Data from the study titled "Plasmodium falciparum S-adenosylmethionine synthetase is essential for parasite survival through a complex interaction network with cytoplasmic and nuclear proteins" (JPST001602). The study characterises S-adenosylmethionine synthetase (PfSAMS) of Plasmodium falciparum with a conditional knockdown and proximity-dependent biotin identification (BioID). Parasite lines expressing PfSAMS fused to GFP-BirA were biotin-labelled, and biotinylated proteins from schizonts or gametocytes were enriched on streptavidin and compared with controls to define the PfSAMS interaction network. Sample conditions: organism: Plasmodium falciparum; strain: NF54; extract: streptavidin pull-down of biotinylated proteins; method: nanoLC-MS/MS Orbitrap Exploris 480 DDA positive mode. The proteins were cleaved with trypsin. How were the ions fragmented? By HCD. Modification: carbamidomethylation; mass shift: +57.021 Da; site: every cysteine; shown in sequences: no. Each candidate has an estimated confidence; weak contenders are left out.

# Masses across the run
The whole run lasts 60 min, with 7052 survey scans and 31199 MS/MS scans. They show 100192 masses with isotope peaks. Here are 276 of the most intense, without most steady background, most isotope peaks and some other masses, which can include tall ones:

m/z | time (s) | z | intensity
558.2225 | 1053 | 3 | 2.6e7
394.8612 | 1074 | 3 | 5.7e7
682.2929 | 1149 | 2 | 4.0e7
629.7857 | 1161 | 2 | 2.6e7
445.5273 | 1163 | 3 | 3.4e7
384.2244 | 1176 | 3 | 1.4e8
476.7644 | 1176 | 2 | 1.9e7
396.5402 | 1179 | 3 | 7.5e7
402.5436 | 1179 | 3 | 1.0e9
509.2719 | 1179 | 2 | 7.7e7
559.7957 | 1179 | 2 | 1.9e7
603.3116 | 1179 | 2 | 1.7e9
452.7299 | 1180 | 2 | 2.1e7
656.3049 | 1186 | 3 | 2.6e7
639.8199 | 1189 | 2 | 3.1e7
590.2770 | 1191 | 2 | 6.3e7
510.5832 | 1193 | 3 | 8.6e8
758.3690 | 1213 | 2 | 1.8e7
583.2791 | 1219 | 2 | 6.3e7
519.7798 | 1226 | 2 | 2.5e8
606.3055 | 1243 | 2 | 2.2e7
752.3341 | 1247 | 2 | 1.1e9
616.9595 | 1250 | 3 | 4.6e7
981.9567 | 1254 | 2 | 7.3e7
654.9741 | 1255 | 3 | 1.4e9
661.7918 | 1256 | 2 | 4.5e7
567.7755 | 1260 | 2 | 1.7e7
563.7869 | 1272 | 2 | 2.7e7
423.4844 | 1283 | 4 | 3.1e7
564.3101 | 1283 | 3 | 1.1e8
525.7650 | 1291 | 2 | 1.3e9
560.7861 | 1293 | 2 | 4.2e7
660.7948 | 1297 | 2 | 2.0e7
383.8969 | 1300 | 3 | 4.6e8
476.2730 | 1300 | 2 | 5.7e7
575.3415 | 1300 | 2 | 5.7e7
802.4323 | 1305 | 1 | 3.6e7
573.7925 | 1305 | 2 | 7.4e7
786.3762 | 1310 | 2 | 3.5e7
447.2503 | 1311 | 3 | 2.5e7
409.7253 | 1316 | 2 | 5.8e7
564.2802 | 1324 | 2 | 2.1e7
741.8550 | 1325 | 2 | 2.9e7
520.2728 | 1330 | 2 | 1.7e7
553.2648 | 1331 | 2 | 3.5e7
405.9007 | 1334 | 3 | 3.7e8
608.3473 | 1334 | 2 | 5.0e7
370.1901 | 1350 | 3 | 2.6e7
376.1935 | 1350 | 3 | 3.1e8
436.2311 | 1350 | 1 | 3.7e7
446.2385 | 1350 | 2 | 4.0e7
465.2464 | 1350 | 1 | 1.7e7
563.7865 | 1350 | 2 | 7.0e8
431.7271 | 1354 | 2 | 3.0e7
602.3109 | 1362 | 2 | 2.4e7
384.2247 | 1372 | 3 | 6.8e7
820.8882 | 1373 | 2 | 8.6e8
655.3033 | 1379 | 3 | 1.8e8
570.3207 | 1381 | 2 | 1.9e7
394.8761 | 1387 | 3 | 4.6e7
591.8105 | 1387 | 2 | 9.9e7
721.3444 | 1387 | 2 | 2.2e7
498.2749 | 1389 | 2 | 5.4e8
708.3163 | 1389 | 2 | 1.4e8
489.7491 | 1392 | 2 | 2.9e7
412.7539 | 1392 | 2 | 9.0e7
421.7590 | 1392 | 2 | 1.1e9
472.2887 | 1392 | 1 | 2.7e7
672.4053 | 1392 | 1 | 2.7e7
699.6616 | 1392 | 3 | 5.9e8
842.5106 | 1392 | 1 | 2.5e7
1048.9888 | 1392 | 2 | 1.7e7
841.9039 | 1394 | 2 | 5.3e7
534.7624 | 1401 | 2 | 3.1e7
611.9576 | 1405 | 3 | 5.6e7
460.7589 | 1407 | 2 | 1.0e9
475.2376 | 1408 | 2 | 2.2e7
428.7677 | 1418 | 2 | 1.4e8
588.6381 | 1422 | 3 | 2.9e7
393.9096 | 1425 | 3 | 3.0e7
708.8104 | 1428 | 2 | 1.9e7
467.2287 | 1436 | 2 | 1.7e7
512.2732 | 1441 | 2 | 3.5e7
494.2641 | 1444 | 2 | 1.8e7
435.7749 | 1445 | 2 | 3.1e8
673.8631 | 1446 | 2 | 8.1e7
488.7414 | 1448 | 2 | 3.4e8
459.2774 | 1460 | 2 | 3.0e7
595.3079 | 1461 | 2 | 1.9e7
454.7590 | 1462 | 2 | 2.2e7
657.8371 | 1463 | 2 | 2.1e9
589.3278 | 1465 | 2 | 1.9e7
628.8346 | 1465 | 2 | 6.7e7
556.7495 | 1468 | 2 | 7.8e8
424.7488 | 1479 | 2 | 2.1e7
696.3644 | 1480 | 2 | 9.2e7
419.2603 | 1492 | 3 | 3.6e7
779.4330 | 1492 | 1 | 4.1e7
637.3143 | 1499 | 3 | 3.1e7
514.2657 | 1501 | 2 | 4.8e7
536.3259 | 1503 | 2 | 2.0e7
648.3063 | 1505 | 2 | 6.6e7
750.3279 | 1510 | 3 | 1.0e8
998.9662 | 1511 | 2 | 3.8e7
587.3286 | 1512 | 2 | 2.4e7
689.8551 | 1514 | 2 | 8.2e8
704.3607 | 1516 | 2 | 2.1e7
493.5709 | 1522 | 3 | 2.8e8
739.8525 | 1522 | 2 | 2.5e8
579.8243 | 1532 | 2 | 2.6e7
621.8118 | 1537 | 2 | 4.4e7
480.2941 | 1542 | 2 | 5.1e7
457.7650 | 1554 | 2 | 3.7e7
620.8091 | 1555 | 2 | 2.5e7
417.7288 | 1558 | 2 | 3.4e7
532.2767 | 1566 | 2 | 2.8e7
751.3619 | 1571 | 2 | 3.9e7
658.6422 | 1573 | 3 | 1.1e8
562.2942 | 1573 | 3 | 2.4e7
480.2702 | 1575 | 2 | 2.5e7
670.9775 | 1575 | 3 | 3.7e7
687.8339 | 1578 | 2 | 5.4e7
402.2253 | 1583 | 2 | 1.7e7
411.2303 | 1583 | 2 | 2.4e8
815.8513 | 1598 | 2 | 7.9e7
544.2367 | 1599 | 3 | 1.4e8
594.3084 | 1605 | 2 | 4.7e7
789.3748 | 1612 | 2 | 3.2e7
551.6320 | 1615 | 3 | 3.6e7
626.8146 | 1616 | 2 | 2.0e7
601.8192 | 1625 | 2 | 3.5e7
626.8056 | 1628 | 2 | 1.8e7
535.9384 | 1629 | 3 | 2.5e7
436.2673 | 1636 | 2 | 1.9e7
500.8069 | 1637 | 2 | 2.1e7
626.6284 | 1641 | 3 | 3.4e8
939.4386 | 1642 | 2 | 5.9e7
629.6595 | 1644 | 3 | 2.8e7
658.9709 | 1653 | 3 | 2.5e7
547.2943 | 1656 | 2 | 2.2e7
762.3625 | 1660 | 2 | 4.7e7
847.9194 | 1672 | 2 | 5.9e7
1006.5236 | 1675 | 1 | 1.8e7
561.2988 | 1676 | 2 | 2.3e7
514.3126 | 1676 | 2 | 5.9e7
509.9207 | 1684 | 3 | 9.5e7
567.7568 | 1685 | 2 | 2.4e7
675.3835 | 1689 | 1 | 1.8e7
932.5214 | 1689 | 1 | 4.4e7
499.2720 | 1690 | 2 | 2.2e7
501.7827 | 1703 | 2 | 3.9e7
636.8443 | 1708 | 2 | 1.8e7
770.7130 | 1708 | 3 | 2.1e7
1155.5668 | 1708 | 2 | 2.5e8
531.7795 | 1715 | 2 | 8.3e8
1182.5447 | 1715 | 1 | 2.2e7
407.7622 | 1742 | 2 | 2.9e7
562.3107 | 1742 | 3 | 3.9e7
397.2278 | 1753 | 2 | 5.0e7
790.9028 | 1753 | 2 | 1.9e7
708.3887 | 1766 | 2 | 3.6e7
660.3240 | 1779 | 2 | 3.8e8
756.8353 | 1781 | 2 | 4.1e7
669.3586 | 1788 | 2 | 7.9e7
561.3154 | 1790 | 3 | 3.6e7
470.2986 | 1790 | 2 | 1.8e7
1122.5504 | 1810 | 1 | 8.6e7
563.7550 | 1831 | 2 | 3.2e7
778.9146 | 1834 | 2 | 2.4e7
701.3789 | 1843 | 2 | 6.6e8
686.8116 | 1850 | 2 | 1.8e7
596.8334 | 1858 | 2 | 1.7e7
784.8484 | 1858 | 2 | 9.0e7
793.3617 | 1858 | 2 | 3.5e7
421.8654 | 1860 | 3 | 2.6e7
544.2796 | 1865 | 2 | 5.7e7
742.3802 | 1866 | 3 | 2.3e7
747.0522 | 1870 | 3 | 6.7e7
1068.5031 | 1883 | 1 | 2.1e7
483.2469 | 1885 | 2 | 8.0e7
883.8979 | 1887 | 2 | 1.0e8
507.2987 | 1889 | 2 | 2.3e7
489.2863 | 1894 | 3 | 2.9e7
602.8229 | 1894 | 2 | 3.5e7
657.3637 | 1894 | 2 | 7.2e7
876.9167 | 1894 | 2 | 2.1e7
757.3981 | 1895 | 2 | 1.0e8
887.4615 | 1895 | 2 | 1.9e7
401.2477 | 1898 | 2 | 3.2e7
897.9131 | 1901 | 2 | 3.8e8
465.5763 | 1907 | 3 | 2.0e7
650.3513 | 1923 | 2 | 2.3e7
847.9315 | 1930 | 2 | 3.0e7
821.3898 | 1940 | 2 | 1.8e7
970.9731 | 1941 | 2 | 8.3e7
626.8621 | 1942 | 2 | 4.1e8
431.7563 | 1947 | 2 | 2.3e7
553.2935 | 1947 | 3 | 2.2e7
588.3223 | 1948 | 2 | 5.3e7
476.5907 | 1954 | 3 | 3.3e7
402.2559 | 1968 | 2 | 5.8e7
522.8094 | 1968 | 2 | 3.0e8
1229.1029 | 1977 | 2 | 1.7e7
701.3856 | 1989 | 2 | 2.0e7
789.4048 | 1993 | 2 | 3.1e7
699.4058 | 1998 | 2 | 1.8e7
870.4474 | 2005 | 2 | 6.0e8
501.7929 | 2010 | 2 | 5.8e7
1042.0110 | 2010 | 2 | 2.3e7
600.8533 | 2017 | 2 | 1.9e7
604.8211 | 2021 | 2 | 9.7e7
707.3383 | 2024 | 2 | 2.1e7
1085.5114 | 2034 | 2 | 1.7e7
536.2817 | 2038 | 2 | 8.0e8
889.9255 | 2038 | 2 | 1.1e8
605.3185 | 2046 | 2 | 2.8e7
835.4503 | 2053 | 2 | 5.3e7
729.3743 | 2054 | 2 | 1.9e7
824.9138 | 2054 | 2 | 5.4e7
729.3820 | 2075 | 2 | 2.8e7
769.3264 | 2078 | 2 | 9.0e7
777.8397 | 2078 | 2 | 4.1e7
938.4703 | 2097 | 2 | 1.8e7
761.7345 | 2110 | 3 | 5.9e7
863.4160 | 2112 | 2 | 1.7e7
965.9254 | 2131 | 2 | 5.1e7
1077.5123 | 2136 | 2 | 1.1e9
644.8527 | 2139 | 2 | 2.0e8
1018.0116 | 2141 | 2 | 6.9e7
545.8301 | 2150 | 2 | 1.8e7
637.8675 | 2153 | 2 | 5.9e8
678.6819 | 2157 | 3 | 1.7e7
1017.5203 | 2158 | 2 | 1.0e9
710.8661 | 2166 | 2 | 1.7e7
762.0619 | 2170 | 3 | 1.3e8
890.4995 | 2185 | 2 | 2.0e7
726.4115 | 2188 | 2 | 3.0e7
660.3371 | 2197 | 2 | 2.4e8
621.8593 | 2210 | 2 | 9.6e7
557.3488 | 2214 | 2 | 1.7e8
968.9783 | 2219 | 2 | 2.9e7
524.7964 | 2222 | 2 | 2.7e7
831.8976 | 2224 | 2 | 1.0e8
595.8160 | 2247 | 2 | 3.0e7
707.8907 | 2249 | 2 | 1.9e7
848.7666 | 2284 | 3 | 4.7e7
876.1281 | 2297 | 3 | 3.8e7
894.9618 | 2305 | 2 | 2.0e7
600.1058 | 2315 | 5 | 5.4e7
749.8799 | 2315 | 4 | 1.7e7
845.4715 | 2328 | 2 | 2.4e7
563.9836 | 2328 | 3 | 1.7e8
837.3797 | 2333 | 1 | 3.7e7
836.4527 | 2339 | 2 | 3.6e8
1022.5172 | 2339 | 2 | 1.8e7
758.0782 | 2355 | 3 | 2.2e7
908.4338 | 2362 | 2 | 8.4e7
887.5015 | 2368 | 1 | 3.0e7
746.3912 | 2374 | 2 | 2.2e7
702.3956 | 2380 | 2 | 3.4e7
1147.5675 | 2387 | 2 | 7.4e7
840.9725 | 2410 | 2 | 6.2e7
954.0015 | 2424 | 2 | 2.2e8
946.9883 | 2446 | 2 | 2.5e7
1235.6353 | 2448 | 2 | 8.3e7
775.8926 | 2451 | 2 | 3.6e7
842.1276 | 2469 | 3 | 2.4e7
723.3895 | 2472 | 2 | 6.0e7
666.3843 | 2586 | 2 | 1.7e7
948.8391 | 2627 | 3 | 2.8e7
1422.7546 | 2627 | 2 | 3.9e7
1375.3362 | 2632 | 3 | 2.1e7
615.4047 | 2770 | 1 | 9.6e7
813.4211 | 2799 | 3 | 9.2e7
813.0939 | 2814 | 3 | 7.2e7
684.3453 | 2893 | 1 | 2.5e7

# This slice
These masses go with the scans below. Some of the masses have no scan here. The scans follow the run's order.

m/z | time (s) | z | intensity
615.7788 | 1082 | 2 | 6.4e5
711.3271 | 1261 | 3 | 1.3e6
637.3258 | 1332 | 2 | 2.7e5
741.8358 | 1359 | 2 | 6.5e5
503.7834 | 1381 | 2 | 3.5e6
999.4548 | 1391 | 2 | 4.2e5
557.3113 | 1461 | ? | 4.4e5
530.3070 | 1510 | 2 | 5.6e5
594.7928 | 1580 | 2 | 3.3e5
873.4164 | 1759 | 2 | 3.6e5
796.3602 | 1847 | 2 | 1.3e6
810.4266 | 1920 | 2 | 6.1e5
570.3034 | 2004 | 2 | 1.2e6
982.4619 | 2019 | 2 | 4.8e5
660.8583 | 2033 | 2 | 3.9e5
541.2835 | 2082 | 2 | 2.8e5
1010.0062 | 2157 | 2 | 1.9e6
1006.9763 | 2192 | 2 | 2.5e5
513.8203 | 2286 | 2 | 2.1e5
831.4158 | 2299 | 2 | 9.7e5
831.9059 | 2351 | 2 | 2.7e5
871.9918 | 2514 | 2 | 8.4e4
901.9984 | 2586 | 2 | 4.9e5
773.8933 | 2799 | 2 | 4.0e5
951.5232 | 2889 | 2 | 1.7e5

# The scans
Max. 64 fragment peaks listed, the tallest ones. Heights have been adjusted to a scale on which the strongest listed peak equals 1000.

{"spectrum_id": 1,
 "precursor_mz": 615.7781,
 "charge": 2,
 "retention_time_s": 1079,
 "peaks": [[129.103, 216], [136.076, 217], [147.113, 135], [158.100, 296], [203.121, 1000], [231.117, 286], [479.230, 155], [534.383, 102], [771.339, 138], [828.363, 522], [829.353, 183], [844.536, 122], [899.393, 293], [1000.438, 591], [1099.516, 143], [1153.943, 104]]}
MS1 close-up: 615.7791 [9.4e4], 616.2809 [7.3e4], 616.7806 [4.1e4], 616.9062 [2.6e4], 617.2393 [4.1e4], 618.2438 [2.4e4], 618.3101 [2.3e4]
What it could be:
- MVTAGYECTAK [99%]
Peak assignments: 147.113 is y1 | 479.230 is y4 | 771.339 is y6 | 828.363 is y7 | 899.393 is y8 | 1000.438 is y9 | 1099.516 is y10 | 231.117 is b2 | 129.103 is y1-H2O | 203.121 is a2 | 136.076 is imm Y

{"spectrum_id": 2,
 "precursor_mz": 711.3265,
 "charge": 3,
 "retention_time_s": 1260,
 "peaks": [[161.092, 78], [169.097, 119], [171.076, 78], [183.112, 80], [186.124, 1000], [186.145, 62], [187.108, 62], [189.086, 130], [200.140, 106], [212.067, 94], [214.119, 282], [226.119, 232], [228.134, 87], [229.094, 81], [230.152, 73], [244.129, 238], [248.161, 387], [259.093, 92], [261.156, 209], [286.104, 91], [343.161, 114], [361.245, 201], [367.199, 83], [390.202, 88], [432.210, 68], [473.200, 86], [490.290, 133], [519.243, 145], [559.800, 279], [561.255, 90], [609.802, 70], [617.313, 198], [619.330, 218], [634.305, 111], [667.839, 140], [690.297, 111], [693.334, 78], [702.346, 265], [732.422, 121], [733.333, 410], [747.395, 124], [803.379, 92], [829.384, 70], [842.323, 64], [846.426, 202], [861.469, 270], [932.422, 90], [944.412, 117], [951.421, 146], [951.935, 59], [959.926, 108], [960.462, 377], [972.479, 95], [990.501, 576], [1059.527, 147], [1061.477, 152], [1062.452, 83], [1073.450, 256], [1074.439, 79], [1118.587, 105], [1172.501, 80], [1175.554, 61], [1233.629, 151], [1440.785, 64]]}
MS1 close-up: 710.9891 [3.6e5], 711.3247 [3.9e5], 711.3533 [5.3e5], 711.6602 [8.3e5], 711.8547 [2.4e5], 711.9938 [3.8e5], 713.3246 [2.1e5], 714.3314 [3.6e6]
What it could be:
- NVEDNKDEEVNIDVEENK [99%]
Peak assignments: 261.156 is y2 | 390.202 is y3 | 519.243 is y4 | 733.333 is y6 | 846.426 is y7 | 960.462 is y8 | 1059.527 is y9 | 959.926 is y16²⁺ | 214.119 is b2 | 343.161 is b3 | 944.412 is b8 | 1073.450 is b9 | 1172.501 is b10 | 244.129 is y2-NH3 | 829.384 is y7-NH3 | 951.421 is y16-NH3²⁺ | 186.124 is a2 | 473.200 is internal DNKD
Likely co-fragmented peptide: STDKEEIEELTK/2 at m/z 711.35, with 189.086 is b2 | 248.161 is y2 | 361.245 is y3 | 432.210 is b4 | 490.290 is y4 | 561.255 is b5 | 619.330 is y5 | 690.297 is b6 | 803.379 is b7 | 932.422 is b8 | 990.501 is y8 | 1118.587 is y9 | 1233.629 is y10

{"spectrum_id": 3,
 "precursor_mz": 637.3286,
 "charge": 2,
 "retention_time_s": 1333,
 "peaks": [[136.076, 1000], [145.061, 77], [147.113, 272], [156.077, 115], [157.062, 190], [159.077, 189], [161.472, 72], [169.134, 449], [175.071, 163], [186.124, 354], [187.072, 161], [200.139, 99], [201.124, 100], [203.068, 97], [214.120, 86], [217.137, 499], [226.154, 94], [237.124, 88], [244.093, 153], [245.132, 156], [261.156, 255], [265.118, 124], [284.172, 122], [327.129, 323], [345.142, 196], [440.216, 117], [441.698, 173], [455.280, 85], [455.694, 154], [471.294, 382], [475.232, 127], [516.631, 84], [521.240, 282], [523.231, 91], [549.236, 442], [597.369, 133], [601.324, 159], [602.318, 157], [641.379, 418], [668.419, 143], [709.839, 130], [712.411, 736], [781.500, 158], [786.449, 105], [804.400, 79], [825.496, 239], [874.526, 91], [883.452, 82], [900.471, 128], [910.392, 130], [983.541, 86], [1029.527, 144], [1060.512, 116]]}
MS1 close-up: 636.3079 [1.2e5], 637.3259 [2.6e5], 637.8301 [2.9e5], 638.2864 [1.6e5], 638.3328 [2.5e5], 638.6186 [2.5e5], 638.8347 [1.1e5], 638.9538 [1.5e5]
What it could be:
- IMENSVEPLNK [99%]
Peak assignments: 147.113 is y1 | 261.156 is y2 | 471.294 is y4 | 1029.527 is y9 | 245.132 is b2 | 883.452 is y8-NH3 | 217.137 is a2

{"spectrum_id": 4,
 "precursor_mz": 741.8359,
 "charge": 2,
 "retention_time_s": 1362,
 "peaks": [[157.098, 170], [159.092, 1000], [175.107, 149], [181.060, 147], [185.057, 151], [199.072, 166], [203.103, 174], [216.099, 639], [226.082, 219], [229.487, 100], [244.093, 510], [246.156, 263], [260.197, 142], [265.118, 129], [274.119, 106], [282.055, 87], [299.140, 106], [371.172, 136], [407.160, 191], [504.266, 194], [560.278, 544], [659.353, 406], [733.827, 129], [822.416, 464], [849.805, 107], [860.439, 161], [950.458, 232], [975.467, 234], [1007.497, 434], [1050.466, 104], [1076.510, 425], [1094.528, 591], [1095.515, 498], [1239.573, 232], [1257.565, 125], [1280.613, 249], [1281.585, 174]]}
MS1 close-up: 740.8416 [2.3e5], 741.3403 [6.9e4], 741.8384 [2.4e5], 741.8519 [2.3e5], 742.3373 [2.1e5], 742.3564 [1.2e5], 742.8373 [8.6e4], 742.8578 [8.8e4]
What it could be:
- NEYTDENIDEIK [99%]
Peak assignments: 260.197 is y2 | 504.266 is y4 | 860.439 is y7 | 975.467 is y8 | 1076.510 is y9 | 1239.573 is y10 | 244.093 is b2 | 407.160 is b3 | 226.082 is b2-H2O | 216.099 is a2

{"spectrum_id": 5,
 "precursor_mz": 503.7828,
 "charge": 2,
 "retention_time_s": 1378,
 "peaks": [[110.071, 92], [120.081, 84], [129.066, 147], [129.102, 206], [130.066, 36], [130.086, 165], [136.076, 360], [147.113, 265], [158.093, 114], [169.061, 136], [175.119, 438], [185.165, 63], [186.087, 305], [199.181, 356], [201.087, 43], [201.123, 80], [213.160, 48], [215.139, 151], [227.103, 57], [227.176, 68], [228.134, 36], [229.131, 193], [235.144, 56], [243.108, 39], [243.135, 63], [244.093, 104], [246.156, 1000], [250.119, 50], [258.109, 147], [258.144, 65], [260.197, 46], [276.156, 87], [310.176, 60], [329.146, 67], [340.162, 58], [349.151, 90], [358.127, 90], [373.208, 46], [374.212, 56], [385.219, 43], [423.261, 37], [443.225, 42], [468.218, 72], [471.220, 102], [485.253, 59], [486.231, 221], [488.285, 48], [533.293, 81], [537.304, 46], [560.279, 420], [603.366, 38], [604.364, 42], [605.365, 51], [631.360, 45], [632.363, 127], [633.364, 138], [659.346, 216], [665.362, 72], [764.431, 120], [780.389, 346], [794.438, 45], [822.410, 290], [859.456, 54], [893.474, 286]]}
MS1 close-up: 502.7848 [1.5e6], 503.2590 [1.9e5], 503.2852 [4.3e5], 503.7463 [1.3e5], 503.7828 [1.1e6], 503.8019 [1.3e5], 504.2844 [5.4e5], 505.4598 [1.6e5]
What it could be:
- ILDQNLYK [99%]
Peak assignments: 147.113 is y1 | 310.176 is y2 | 423.261 is y3 | 537.304 is y4 | 665.362 is y5 | 780.389 is y6 | 893.474 is y7 | 227.176 is b2 | 129.102 is y1-H2O | 130.086 is y1-NH3 | 199.181 is a2 | 471.220 is internal LDQN | 136.076 is imm Y

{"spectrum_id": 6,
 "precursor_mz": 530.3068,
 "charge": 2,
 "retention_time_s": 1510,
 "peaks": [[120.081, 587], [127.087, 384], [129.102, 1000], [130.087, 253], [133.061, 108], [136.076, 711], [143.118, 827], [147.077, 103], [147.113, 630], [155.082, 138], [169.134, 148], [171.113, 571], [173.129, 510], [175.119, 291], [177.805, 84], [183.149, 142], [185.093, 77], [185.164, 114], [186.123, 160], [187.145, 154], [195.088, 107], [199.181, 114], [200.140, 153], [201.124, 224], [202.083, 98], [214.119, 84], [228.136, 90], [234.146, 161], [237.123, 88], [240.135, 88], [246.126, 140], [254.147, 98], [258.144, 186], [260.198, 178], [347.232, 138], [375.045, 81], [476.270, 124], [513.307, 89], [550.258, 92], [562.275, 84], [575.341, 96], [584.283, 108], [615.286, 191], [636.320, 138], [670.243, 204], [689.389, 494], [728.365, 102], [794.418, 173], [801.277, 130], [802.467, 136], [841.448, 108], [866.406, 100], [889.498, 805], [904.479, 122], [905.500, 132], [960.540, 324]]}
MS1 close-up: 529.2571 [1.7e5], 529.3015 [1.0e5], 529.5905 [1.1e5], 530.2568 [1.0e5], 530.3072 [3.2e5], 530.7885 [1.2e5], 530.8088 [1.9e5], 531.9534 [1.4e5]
What it could be:
- VASLNVESIK [99%]
Peak assignments: 147.113 is y1 | 260.198 is y2 | 347.232 is y3 | 476.270 is y4 | 575.341 is y5 | 689.389 is y6 | 802.467 is y7 | 889.498 is y8 | 960.540 is y9 | 171.113 is b2 | 258.144 is b3 | 129.102 is y1-H2O | 130.087 is y1-NH3 | 240.135 is b3-H2O | 143.118 is a2

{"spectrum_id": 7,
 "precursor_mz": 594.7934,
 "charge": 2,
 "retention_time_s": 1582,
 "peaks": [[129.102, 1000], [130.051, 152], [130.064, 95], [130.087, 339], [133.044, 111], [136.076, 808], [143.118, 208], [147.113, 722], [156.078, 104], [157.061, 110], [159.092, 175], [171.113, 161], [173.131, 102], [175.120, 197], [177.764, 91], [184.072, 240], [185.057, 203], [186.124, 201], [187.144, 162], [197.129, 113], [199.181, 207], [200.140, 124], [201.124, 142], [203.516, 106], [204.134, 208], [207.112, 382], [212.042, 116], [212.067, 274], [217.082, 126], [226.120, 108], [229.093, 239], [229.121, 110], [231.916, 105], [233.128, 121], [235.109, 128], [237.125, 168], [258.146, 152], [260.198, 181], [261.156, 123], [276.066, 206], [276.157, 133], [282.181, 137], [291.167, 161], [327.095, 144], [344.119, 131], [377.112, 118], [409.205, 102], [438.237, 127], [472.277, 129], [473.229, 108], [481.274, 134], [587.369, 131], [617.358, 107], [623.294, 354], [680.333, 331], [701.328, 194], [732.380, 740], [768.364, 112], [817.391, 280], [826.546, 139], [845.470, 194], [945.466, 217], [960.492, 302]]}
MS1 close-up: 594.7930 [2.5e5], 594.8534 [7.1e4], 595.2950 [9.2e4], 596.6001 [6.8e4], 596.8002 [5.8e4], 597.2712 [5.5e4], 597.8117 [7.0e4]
What it could be:
- NNDIDEDLLK [95%]
Peak assignments: 147.113 is y1 | 260.198 is y2 | 617.358 is y5 | 732.380 is y6 | 845.470 is y7 | 960.492 is y8 | 229.093 is b2 | 344.119 is b3 | 129.102 is y1-H2O | 130.087 is y1-NH3 | 212.067 is b2-NH3 | 327.095 is b3-NH3

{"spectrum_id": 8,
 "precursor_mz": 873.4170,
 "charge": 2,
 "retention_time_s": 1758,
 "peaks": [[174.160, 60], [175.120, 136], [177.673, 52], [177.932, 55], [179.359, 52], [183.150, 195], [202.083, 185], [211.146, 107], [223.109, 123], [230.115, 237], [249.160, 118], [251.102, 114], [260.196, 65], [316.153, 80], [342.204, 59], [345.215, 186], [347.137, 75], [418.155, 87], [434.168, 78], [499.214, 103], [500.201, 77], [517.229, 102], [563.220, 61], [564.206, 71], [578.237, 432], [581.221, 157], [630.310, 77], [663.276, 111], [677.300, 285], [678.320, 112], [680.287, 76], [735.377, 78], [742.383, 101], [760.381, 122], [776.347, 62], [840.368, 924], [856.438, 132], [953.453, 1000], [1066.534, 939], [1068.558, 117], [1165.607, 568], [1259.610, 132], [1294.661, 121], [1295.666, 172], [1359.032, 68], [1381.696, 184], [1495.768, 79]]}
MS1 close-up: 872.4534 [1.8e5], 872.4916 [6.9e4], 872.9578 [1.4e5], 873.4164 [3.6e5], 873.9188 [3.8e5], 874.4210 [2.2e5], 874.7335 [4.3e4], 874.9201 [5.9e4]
What it could be:
- YSNSEVIIYVGCGER [99%]
Peak assignments: 175.120 is y1 | 578.237 is y5 | 677.300 is y6 | 840.368 is y7 | 953.453 is y8 | 1066.534 is y9 | 1165.607 is y10 | 1294.661 is y11 | 1381.696 is y12 | 251.102 is b2 | 581.221 is b5 | 680.287 is b6 | 347.137 is b3-H2O | 434.168 is b4-H2O | 563.220 is b5-H2O | 776.347 is b7-NH3 | 223.109 is a2 | 202.083 is internal SN | 316.153 is internal SEV | 342.204 is internal EVI | 418.155 is internal SNSE | 1295.666 is y11 M+1

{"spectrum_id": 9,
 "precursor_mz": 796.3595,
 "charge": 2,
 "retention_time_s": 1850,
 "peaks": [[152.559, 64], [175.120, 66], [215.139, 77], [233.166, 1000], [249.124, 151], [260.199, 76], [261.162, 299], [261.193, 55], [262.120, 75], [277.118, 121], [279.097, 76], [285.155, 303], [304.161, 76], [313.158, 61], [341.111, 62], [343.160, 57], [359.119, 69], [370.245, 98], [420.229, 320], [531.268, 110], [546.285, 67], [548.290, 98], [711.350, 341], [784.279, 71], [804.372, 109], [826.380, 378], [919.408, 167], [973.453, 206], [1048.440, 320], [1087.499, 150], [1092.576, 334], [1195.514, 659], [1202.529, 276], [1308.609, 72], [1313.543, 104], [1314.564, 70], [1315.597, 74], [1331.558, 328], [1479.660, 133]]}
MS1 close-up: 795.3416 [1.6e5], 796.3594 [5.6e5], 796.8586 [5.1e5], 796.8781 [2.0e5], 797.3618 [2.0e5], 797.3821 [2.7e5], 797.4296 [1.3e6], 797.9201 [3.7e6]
What it could be:
- LFEDNFDYQCIK [99%]
Peak assignments: 260.199 is y2 | 420.229 is y3 | 548.290 is y4 | 711.350 is y5 | 826.380 is y6 | 973.453 is y7 | 1087.499 is y8 | 1202.529 is y9 | 1331.558 is y10 | 261.162 is b2 | 531.268 is y4-NH3 | 1313.543 is y10-H2O | 1314.564 is y10-NH3 | 233.166 is a2 | 249.124 is internal FE-CO | 262.120 is internal NF | 277.118 is internal FE | 279.097 is internal DY

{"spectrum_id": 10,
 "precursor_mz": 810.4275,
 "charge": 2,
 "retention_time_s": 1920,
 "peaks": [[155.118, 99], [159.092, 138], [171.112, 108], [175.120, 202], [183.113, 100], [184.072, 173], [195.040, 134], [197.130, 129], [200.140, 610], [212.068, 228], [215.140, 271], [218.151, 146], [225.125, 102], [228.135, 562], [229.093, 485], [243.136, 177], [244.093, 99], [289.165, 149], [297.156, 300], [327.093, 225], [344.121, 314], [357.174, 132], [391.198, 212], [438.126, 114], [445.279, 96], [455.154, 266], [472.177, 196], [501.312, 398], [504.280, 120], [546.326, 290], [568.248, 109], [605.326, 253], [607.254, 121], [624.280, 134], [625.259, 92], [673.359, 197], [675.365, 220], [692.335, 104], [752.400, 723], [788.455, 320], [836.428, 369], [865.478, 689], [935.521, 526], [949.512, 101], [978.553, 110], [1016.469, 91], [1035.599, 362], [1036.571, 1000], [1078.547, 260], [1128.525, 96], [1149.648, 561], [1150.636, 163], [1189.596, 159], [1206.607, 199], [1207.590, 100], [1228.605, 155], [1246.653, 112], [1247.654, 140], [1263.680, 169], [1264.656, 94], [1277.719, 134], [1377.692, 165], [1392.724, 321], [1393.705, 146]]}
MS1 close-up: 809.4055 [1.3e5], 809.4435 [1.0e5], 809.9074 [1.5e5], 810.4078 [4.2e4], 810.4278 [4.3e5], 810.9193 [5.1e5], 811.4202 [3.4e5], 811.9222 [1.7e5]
What it could be:
- EINNNGLIFTTVER [99%]
Peak assignments: 175.120 is y1 | 504.280 is y4 | 605.326 is y5 | 752.400 is y6 | 865.478 is y7 | 978.553 is y8 | 1035.599 is y9 | 1149.648 is y10 | 1263.680 is y11 | 1377.692 is y12 | 243.136 is b2 | 357.174 is b3 | 1246.653 is y11-NH3 | 225.125 is b2-H2O | 624.280 is b6-H2O | 625.259 is b6-NH3 | 215.140 is a2 | 1247.654 is y11-NH3 M+1
Likely co-fragmented peptide: NNDQLTFLETQVAK/2 at m/z 810.92, with 218.151 is y2 | 229.093 is b2 | 344.121 is b3 | 445.279 is y4 | 472.177 is b4 | 546.326 is y5 | 675.365 is y6 | 788.455 is y7 | 935.521 is y8 | 1036.571 is y9 | 1277.719 is y11

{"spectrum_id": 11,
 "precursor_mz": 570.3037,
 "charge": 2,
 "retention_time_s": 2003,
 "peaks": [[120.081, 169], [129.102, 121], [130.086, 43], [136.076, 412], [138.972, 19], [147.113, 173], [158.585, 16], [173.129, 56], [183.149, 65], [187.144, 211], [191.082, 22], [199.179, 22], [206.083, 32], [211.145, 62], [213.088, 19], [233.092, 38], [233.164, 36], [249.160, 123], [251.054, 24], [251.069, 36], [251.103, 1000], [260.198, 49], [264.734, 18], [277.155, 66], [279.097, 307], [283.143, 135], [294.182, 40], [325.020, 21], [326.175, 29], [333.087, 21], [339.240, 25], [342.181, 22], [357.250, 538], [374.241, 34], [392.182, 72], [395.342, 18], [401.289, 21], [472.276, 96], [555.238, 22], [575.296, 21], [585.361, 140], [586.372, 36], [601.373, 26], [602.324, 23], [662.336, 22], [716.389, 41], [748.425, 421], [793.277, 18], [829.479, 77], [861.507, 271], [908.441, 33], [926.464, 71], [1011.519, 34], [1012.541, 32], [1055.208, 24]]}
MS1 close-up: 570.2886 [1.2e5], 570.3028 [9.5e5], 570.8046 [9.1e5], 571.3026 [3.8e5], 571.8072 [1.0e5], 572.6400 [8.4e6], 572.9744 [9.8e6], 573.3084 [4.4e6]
What it could be:
- DYIYLDPIK [99%]
Peak assignments: 147.113 is y1 | 260.198 is y2 | 357.250 is y3 | 472.276 is y4 | 585.361 is y5 | 748.425 is y6 | 861.507 is y7 | 279.097 is b2 | 392.182 is b3 | 129.102 is y1-H2O | 130.086 is y1-NH3 | 339.240 is y3-H2O | 251.103 is a2 | 183.149 is internal PI-CO | 211.145 is internal PI | 213.088 is internal DP | 249.160 is internal YI-CO | 277.155 is internal YI | 136.076 is imm Y

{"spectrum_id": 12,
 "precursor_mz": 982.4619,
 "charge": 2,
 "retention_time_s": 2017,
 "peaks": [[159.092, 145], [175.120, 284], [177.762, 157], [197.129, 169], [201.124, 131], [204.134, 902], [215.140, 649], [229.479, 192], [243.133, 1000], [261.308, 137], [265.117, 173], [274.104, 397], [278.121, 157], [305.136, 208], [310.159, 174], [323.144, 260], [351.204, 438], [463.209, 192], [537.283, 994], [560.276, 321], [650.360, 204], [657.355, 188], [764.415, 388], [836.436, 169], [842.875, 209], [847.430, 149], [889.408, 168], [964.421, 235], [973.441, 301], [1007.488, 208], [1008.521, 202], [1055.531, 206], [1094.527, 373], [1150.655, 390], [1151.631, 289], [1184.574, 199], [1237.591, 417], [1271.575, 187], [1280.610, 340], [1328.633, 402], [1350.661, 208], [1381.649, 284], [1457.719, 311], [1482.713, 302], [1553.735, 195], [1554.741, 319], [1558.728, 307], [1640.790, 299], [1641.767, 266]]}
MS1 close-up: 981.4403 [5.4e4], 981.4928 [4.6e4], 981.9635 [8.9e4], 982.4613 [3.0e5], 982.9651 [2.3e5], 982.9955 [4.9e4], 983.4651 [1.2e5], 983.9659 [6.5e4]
What it could be:
- IEYTEGSEQYNIWFGK [99%]
Peak assignments: 204.134 is y2 | 351.204 is y3 | 537.283 is y4 | 650.360 is y5 | 764.415 is y6 | 1055.531 is y8 | 1184.574 is y9 | 1328.633 is y11 | 1558.728 is y13 | 243.133 is b2 | 215.140 is a2 | 973.441 is precursor-H2O²⁺ | 265.117 is internal YT | 274.104 is internal EGS | 159.092 is imm W

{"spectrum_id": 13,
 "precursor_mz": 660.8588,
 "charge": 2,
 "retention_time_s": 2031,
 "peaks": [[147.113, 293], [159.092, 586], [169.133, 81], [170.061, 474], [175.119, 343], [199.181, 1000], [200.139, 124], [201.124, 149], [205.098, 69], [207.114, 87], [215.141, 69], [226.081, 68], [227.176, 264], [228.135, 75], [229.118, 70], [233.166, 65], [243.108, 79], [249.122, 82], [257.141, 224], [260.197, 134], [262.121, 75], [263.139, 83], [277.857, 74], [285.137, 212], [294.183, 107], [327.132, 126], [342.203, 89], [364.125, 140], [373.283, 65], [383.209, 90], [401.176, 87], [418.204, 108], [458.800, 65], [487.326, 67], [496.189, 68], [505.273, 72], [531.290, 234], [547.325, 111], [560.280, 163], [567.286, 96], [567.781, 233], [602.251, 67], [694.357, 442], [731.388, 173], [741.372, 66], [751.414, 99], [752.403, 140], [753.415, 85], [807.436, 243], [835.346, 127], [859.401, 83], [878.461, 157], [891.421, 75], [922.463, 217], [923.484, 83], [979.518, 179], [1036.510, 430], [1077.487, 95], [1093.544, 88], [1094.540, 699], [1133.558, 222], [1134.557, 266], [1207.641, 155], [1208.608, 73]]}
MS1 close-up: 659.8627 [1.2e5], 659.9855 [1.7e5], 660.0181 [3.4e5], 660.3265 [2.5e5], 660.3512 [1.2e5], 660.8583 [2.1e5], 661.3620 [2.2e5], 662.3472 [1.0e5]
What it could be:
- ILDTFDENILK [99%]
Peak assignments: 147.113 is y1 | 260.197 is y2 | 373.283 is y3 | 487.326 is y4 | 731.388 is y6 | 878.461 is y7 | 979.518 is y8 | 1094.540 is y9 | 227.176 is b2 | 342.203 is b3 | 199.181 is a2

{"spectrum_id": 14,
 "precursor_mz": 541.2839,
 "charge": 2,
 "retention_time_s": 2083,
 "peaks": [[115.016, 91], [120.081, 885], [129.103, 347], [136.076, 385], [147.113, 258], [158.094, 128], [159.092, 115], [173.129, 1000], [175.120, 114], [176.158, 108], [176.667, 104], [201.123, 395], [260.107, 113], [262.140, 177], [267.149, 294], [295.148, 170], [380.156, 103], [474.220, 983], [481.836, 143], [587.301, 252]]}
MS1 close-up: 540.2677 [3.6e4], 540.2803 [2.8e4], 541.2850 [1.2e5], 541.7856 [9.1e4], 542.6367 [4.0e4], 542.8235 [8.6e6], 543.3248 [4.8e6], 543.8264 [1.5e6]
What it could be:
- SIFFIPDDK [99%]
Peak assignments: 147.113 is y1 | 262.140 is y2 | 474.220 is y4 | 587.301 is y5 | 201.123 is b2 | 129.103 is y1-H2O | 173.129 is a2 | 120.081 is imm F

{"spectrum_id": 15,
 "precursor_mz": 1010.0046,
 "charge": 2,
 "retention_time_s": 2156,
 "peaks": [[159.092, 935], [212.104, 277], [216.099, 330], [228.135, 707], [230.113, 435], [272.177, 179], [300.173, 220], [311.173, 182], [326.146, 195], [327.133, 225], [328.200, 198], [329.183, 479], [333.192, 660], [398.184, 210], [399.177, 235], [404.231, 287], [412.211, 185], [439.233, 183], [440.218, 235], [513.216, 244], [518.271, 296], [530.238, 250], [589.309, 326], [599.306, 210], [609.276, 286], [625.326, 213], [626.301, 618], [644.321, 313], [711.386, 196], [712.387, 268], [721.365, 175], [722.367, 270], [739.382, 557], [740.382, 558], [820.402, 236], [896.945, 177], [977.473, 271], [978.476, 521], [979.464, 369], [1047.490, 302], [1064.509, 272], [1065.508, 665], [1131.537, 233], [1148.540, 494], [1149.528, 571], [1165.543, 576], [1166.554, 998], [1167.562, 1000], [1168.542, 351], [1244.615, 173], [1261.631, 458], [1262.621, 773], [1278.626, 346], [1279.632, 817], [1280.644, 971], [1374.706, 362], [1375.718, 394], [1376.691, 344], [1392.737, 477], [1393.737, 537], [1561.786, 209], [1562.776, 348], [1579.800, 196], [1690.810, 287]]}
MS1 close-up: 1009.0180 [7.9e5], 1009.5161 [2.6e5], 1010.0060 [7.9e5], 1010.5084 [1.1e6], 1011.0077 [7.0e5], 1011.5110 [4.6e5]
What it could be: unknown

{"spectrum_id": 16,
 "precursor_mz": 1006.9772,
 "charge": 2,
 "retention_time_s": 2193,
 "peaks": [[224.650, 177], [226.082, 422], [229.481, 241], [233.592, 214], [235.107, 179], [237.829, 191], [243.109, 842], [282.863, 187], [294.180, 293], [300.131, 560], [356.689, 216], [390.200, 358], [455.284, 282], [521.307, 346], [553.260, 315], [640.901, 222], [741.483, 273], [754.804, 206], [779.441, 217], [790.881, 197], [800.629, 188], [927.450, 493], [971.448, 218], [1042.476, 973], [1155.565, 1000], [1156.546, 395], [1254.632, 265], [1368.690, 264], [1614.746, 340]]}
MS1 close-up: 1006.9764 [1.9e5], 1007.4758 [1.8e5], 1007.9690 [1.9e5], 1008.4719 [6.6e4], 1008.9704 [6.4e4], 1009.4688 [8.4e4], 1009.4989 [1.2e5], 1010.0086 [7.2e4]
What it could be:
- NQGVDMNVLN[+0.9840]NYENLFK [90%]
- NQGVDMNVLNN[+0.9840]YENLFK [5%]
Peak assignments for the first candidate: 294.180 is y2 | 521.307 is y4 | 927.450 is y7 | 1042.476 is y8 | 1155.565 is y9 | 1254.632 is y10 | 1368.690 is y11 | 1614.746 is y13 | 243.109 is b2 | 300.131 is b3 | 971.448 is b9 | 226.082 is b2-NH3

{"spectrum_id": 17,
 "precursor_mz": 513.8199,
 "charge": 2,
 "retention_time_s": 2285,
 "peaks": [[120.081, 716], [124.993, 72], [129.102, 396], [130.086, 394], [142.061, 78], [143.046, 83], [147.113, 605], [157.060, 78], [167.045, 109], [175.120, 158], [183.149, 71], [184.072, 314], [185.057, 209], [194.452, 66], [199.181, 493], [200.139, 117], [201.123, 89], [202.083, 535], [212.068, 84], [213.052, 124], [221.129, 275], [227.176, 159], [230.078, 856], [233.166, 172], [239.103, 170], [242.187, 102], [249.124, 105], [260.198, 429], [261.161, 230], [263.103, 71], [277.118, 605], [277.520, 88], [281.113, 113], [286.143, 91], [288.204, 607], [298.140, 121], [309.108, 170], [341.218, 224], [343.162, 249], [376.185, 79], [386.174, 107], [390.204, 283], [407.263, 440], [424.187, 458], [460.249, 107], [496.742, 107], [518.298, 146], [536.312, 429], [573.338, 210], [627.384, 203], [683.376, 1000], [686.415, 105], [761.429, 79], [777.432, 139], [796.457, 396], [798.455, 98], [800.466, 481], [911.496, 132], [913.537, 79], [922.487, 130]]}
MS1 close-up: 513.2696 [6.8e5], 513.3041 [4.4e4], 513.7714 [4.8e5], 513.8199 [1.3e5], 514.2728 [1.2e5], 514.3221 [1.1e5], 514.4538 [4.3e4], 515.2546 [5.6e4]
What it could be:
- LINLLGDLR [99%]
Peak assignments: 175.120 is y1 | 288.204 is y2 | 460.249 is y4 | 573.338 is y5 | 686.415 is y6 | 800.466 is y7 | 913.537 is y8 | 227.176 is b2 | 341.218 is b3 | 199.181 is a2

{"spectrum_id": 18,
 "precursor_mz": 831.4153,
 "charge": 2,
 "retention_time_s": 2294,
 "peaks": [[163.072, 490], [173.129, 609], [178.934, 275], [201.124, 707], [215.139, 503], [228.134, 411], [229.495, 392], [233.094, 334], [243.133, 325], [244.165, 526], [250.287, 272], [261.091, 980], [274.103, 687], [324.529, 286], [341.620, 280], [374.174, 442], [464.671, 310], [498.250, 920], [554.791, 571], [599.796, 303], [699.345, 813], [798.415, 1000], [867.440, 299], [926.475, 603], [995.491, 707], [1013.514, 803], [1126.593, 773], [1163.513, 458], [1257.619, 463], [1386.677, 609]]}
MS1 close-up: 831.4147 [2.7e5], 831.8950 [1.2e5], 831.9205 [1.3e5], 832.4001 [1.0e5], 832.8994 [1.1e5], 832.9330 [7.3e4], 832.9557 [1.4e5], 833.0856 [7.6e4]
What it could be:
- KNNNDLVQSIMELSG [99%]
Peak assignments: 163.072 is y2 | 699.345 is b6 | 798.415 is b7 | 926.475 is b8 | 1013.514 is b9 | 1126.593 is b10 | 1386.677 is b12 | 995.491 is b9-H2O | 498.250 is b9-H2O²⁺ | 554.791 is b10-H2O²⁺ | 173.129 is internal SI-CO | 201.124 is internal SI | 228.134 is internal VQ | 261.091 is internal ME | 374.174 is internal IME

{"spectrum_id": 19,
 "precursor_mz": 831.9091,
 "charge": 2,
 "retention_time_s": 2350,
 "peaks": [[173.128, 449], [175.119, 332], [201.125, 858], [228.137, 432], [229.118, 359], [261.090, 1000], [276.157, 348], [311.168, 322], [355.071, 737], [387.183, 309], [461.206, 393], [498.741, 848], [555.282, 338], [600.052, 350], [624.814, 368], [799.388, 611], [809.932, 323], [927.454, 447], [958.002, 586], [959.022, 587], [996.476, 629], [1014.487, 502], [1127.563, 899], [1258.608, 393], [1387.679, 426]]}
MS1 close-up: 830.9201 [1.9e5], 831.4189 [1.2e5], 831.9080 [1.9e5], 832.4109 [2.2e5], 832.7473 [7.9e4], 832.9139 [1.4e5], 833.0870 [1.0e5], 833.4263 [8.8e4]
What it could be:
- KN[+0.9840]NNDLVQSIMELSG [35%]
- KNN[+0.9840]NDLVQSIMELSG [30%]
- KNNN[+0.9840]DLVQSIMELSG [20%]
Peak assignments for the first candidate: 276.157 is y3 | 799.388 is b7 | 927.454 is b8 | 1014.487 is b9 | 1127.563 is b10 | 1258.608 is b11 | 1387.679 is b12 | 387.183 is y4-H2O | 996.476 is b9-H2O | 498.741 is b9-H2O²⁺ | 555.282 is b10-H2O²⁺ | 173.128 is internal SI-CO | 201.125 is internal SI | 228.137 is internal VQ | 229.118 is internal DL | 261.090 is internal ME | 461.206 is internal SIME

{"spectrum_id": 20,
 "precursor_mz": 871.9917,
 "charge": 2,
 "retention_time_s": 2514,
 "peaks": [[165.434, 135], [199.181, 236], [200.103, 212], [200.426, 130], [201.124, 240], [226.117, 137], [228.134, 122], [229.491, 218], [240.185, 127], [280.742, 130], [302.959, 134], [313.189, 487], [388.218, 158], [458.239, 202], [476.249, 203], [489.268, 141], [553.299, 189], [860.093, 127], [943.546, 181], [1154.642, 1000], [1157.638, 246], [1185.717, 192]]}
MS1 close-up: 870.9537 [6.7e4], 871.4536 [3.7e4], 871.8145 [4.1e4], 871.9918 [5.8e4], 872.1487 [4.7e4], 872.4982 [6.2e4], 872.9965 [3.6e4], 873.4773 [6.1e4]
What it could be:
- QAIYIPLDNLIINDK [90%]
Peak assignments: 489.268 is y4 | 1154.642 is y10 | 200.103 is b2 | 313.189 is b3 | 476.249 is b4 | 458.239 is b4-H2O | 228.134 is internal NL | 553.299 is internal PLDNL

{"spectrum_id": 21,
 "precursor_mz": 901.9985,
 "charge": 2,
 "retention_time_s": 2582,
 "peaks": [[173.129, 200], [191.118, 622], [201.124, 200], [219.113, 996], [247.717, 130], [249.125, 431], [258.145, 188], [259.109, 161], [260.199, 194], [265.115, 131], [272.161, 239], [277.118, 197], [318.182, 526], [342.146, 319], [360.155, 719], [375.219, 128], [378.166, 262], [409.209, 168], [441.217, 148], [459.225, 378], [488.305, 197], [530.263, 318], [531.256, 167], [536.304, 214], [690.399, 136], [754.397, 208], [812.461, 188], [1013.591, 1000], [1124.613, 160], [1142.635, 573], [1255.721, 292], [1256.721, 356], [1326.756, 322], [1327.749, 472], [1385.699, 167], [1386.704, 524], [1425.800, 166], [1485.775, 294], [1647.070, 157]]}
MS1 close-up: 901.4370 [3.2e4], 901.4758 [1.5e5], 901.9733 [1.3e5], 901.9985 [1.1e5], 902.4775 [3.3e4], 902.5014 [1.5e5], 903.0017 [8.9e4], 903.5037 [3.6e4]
What it could be:
- EFTVAIEPDITVLDLK [99%]
Peak assignments: 260.199 is y2 | 375.219 is y3 | 488.305 is y4 | 1013.591 is y9 | 1142.635 is y10 | 1255.721 is y11 | 1326.756 is y12 | 1425.800 is y13 | 277.118 is b2 | 378.166 is b3 | 1124.613 is y10-H2O | 259.109 is b2-H2O | 360.155 is b3-H2O | 459.225 is b4-H2O | 530.263 is b5-H2O | 249.125 is a2 | 173.129 is internal TV-CO | 201.124 is internal TV | 272.161 is internal TVA | 1256.721 is y11 M+1 | 1327.749 is y12 M+1

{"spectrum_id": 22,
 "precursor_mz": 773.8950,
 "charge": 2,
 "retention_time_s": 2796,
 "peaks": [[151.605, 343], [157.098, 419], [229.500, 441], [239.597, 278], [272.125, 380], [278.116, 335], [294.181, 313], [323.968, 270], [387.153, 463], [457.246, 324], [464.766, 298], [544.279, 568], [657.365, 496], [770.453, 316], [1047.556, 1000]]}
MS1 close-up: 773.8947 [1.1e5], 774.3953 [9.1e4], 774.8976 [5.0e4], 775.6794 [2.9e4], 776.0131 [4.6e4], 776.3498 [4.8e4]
What it could be:
- GVDDIYNILSYFK [99%]
Peak assignments: 294.181 is y2 | 457.246 is y3 | 544.279 is y4 | 657.365 is y5 | 770.453 is y6 | 1047.556 is y8 | 157.098 is b2 | 272.125 is b3 | 387.153 is b4 | 278.116 is internal YN

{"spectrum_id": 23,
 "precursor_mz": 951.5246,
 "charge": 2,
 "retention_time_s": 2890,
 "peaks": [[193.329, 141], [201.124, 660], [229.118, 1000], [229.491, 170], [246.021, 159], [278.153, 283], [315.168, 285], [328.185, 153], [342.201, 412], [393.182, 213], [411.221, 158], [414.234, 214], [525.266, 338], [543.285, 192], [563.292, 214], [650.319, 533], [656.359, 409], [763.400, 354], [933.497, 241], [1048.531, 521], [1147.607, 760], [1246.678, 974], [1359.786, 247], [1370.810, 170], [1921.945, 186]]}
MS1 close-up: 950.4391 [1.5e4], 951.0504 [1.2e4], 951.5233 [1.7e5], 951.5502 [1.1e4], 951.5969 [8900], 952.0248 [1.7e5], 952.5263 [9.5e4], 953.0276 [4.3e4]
What it could be:
- DLLSNIVVDAVLSVADMK [90%]
Peak assignments: 278.153 is y2 | 393.182 is y3 | 563.292 is y5 | 650.319 is y6 | 763.400 is y7 | 933.497 is y9 | 1048.531 is y10 | 1147.607 is y11 | 1246.678 is y12 | 229.118 is b2 | 342.201 is b3 | 543.285 is b5 | 656.359 is b6 | 411.221 is b4-H2O | 525.266 is b5-H2O | 201.124 is a2 | 315.168 is internal LSN | 414.234 is internal SNIV

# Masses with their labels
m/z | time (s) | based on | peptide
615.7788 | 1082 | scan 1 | MVTAGYECTAK
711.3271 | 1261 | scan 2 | NVEDNKDEEVNIDVEENK
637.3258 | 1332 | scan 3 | IMENSVEPLNK
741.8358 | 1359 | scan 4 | NEYTDENIDEIK
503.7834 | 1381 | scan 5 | ILDQNLYK
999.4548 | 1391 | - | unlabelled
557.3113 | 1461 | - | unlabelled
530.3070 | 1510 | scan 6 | VASLNVESIK
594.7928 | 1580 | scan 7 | NNDIDEDLLK
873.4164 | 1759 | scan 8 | YSNSEVIIYVGCGER
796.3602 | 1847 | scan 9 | LFEDNFDYQCIK
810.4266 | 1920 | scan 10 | EINNNGLIFTTVER
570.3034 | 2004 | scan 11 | DYIYLDPIK
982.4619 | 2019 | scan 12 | IEYTEGSEQYNIWFGK
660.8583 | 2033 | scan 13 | ILDTFDENILK
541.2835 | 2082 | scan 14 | SIFFIPDDK
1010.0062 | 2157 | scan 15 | unlabelled
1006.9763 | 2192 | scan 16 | NQGVDMNVLN[+0.9840]NYENLFK (site uncertain)
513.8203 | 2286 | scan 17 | LINLLGDLR
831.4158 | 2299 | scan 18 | KNNNDLVQSIMELSG
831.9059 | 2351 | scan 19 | KN[+0.9840]NNDLVQSIMELSG (site uncertain)
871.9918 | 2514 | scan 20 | QAIYIPLDNLIINDK
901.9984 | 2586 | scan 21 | EFTVAIEPDITVLDLK
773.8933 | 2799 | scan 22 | GVDDIYNILSYFK
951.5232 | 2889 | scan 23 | DLLSNIVVDAVLSVADMK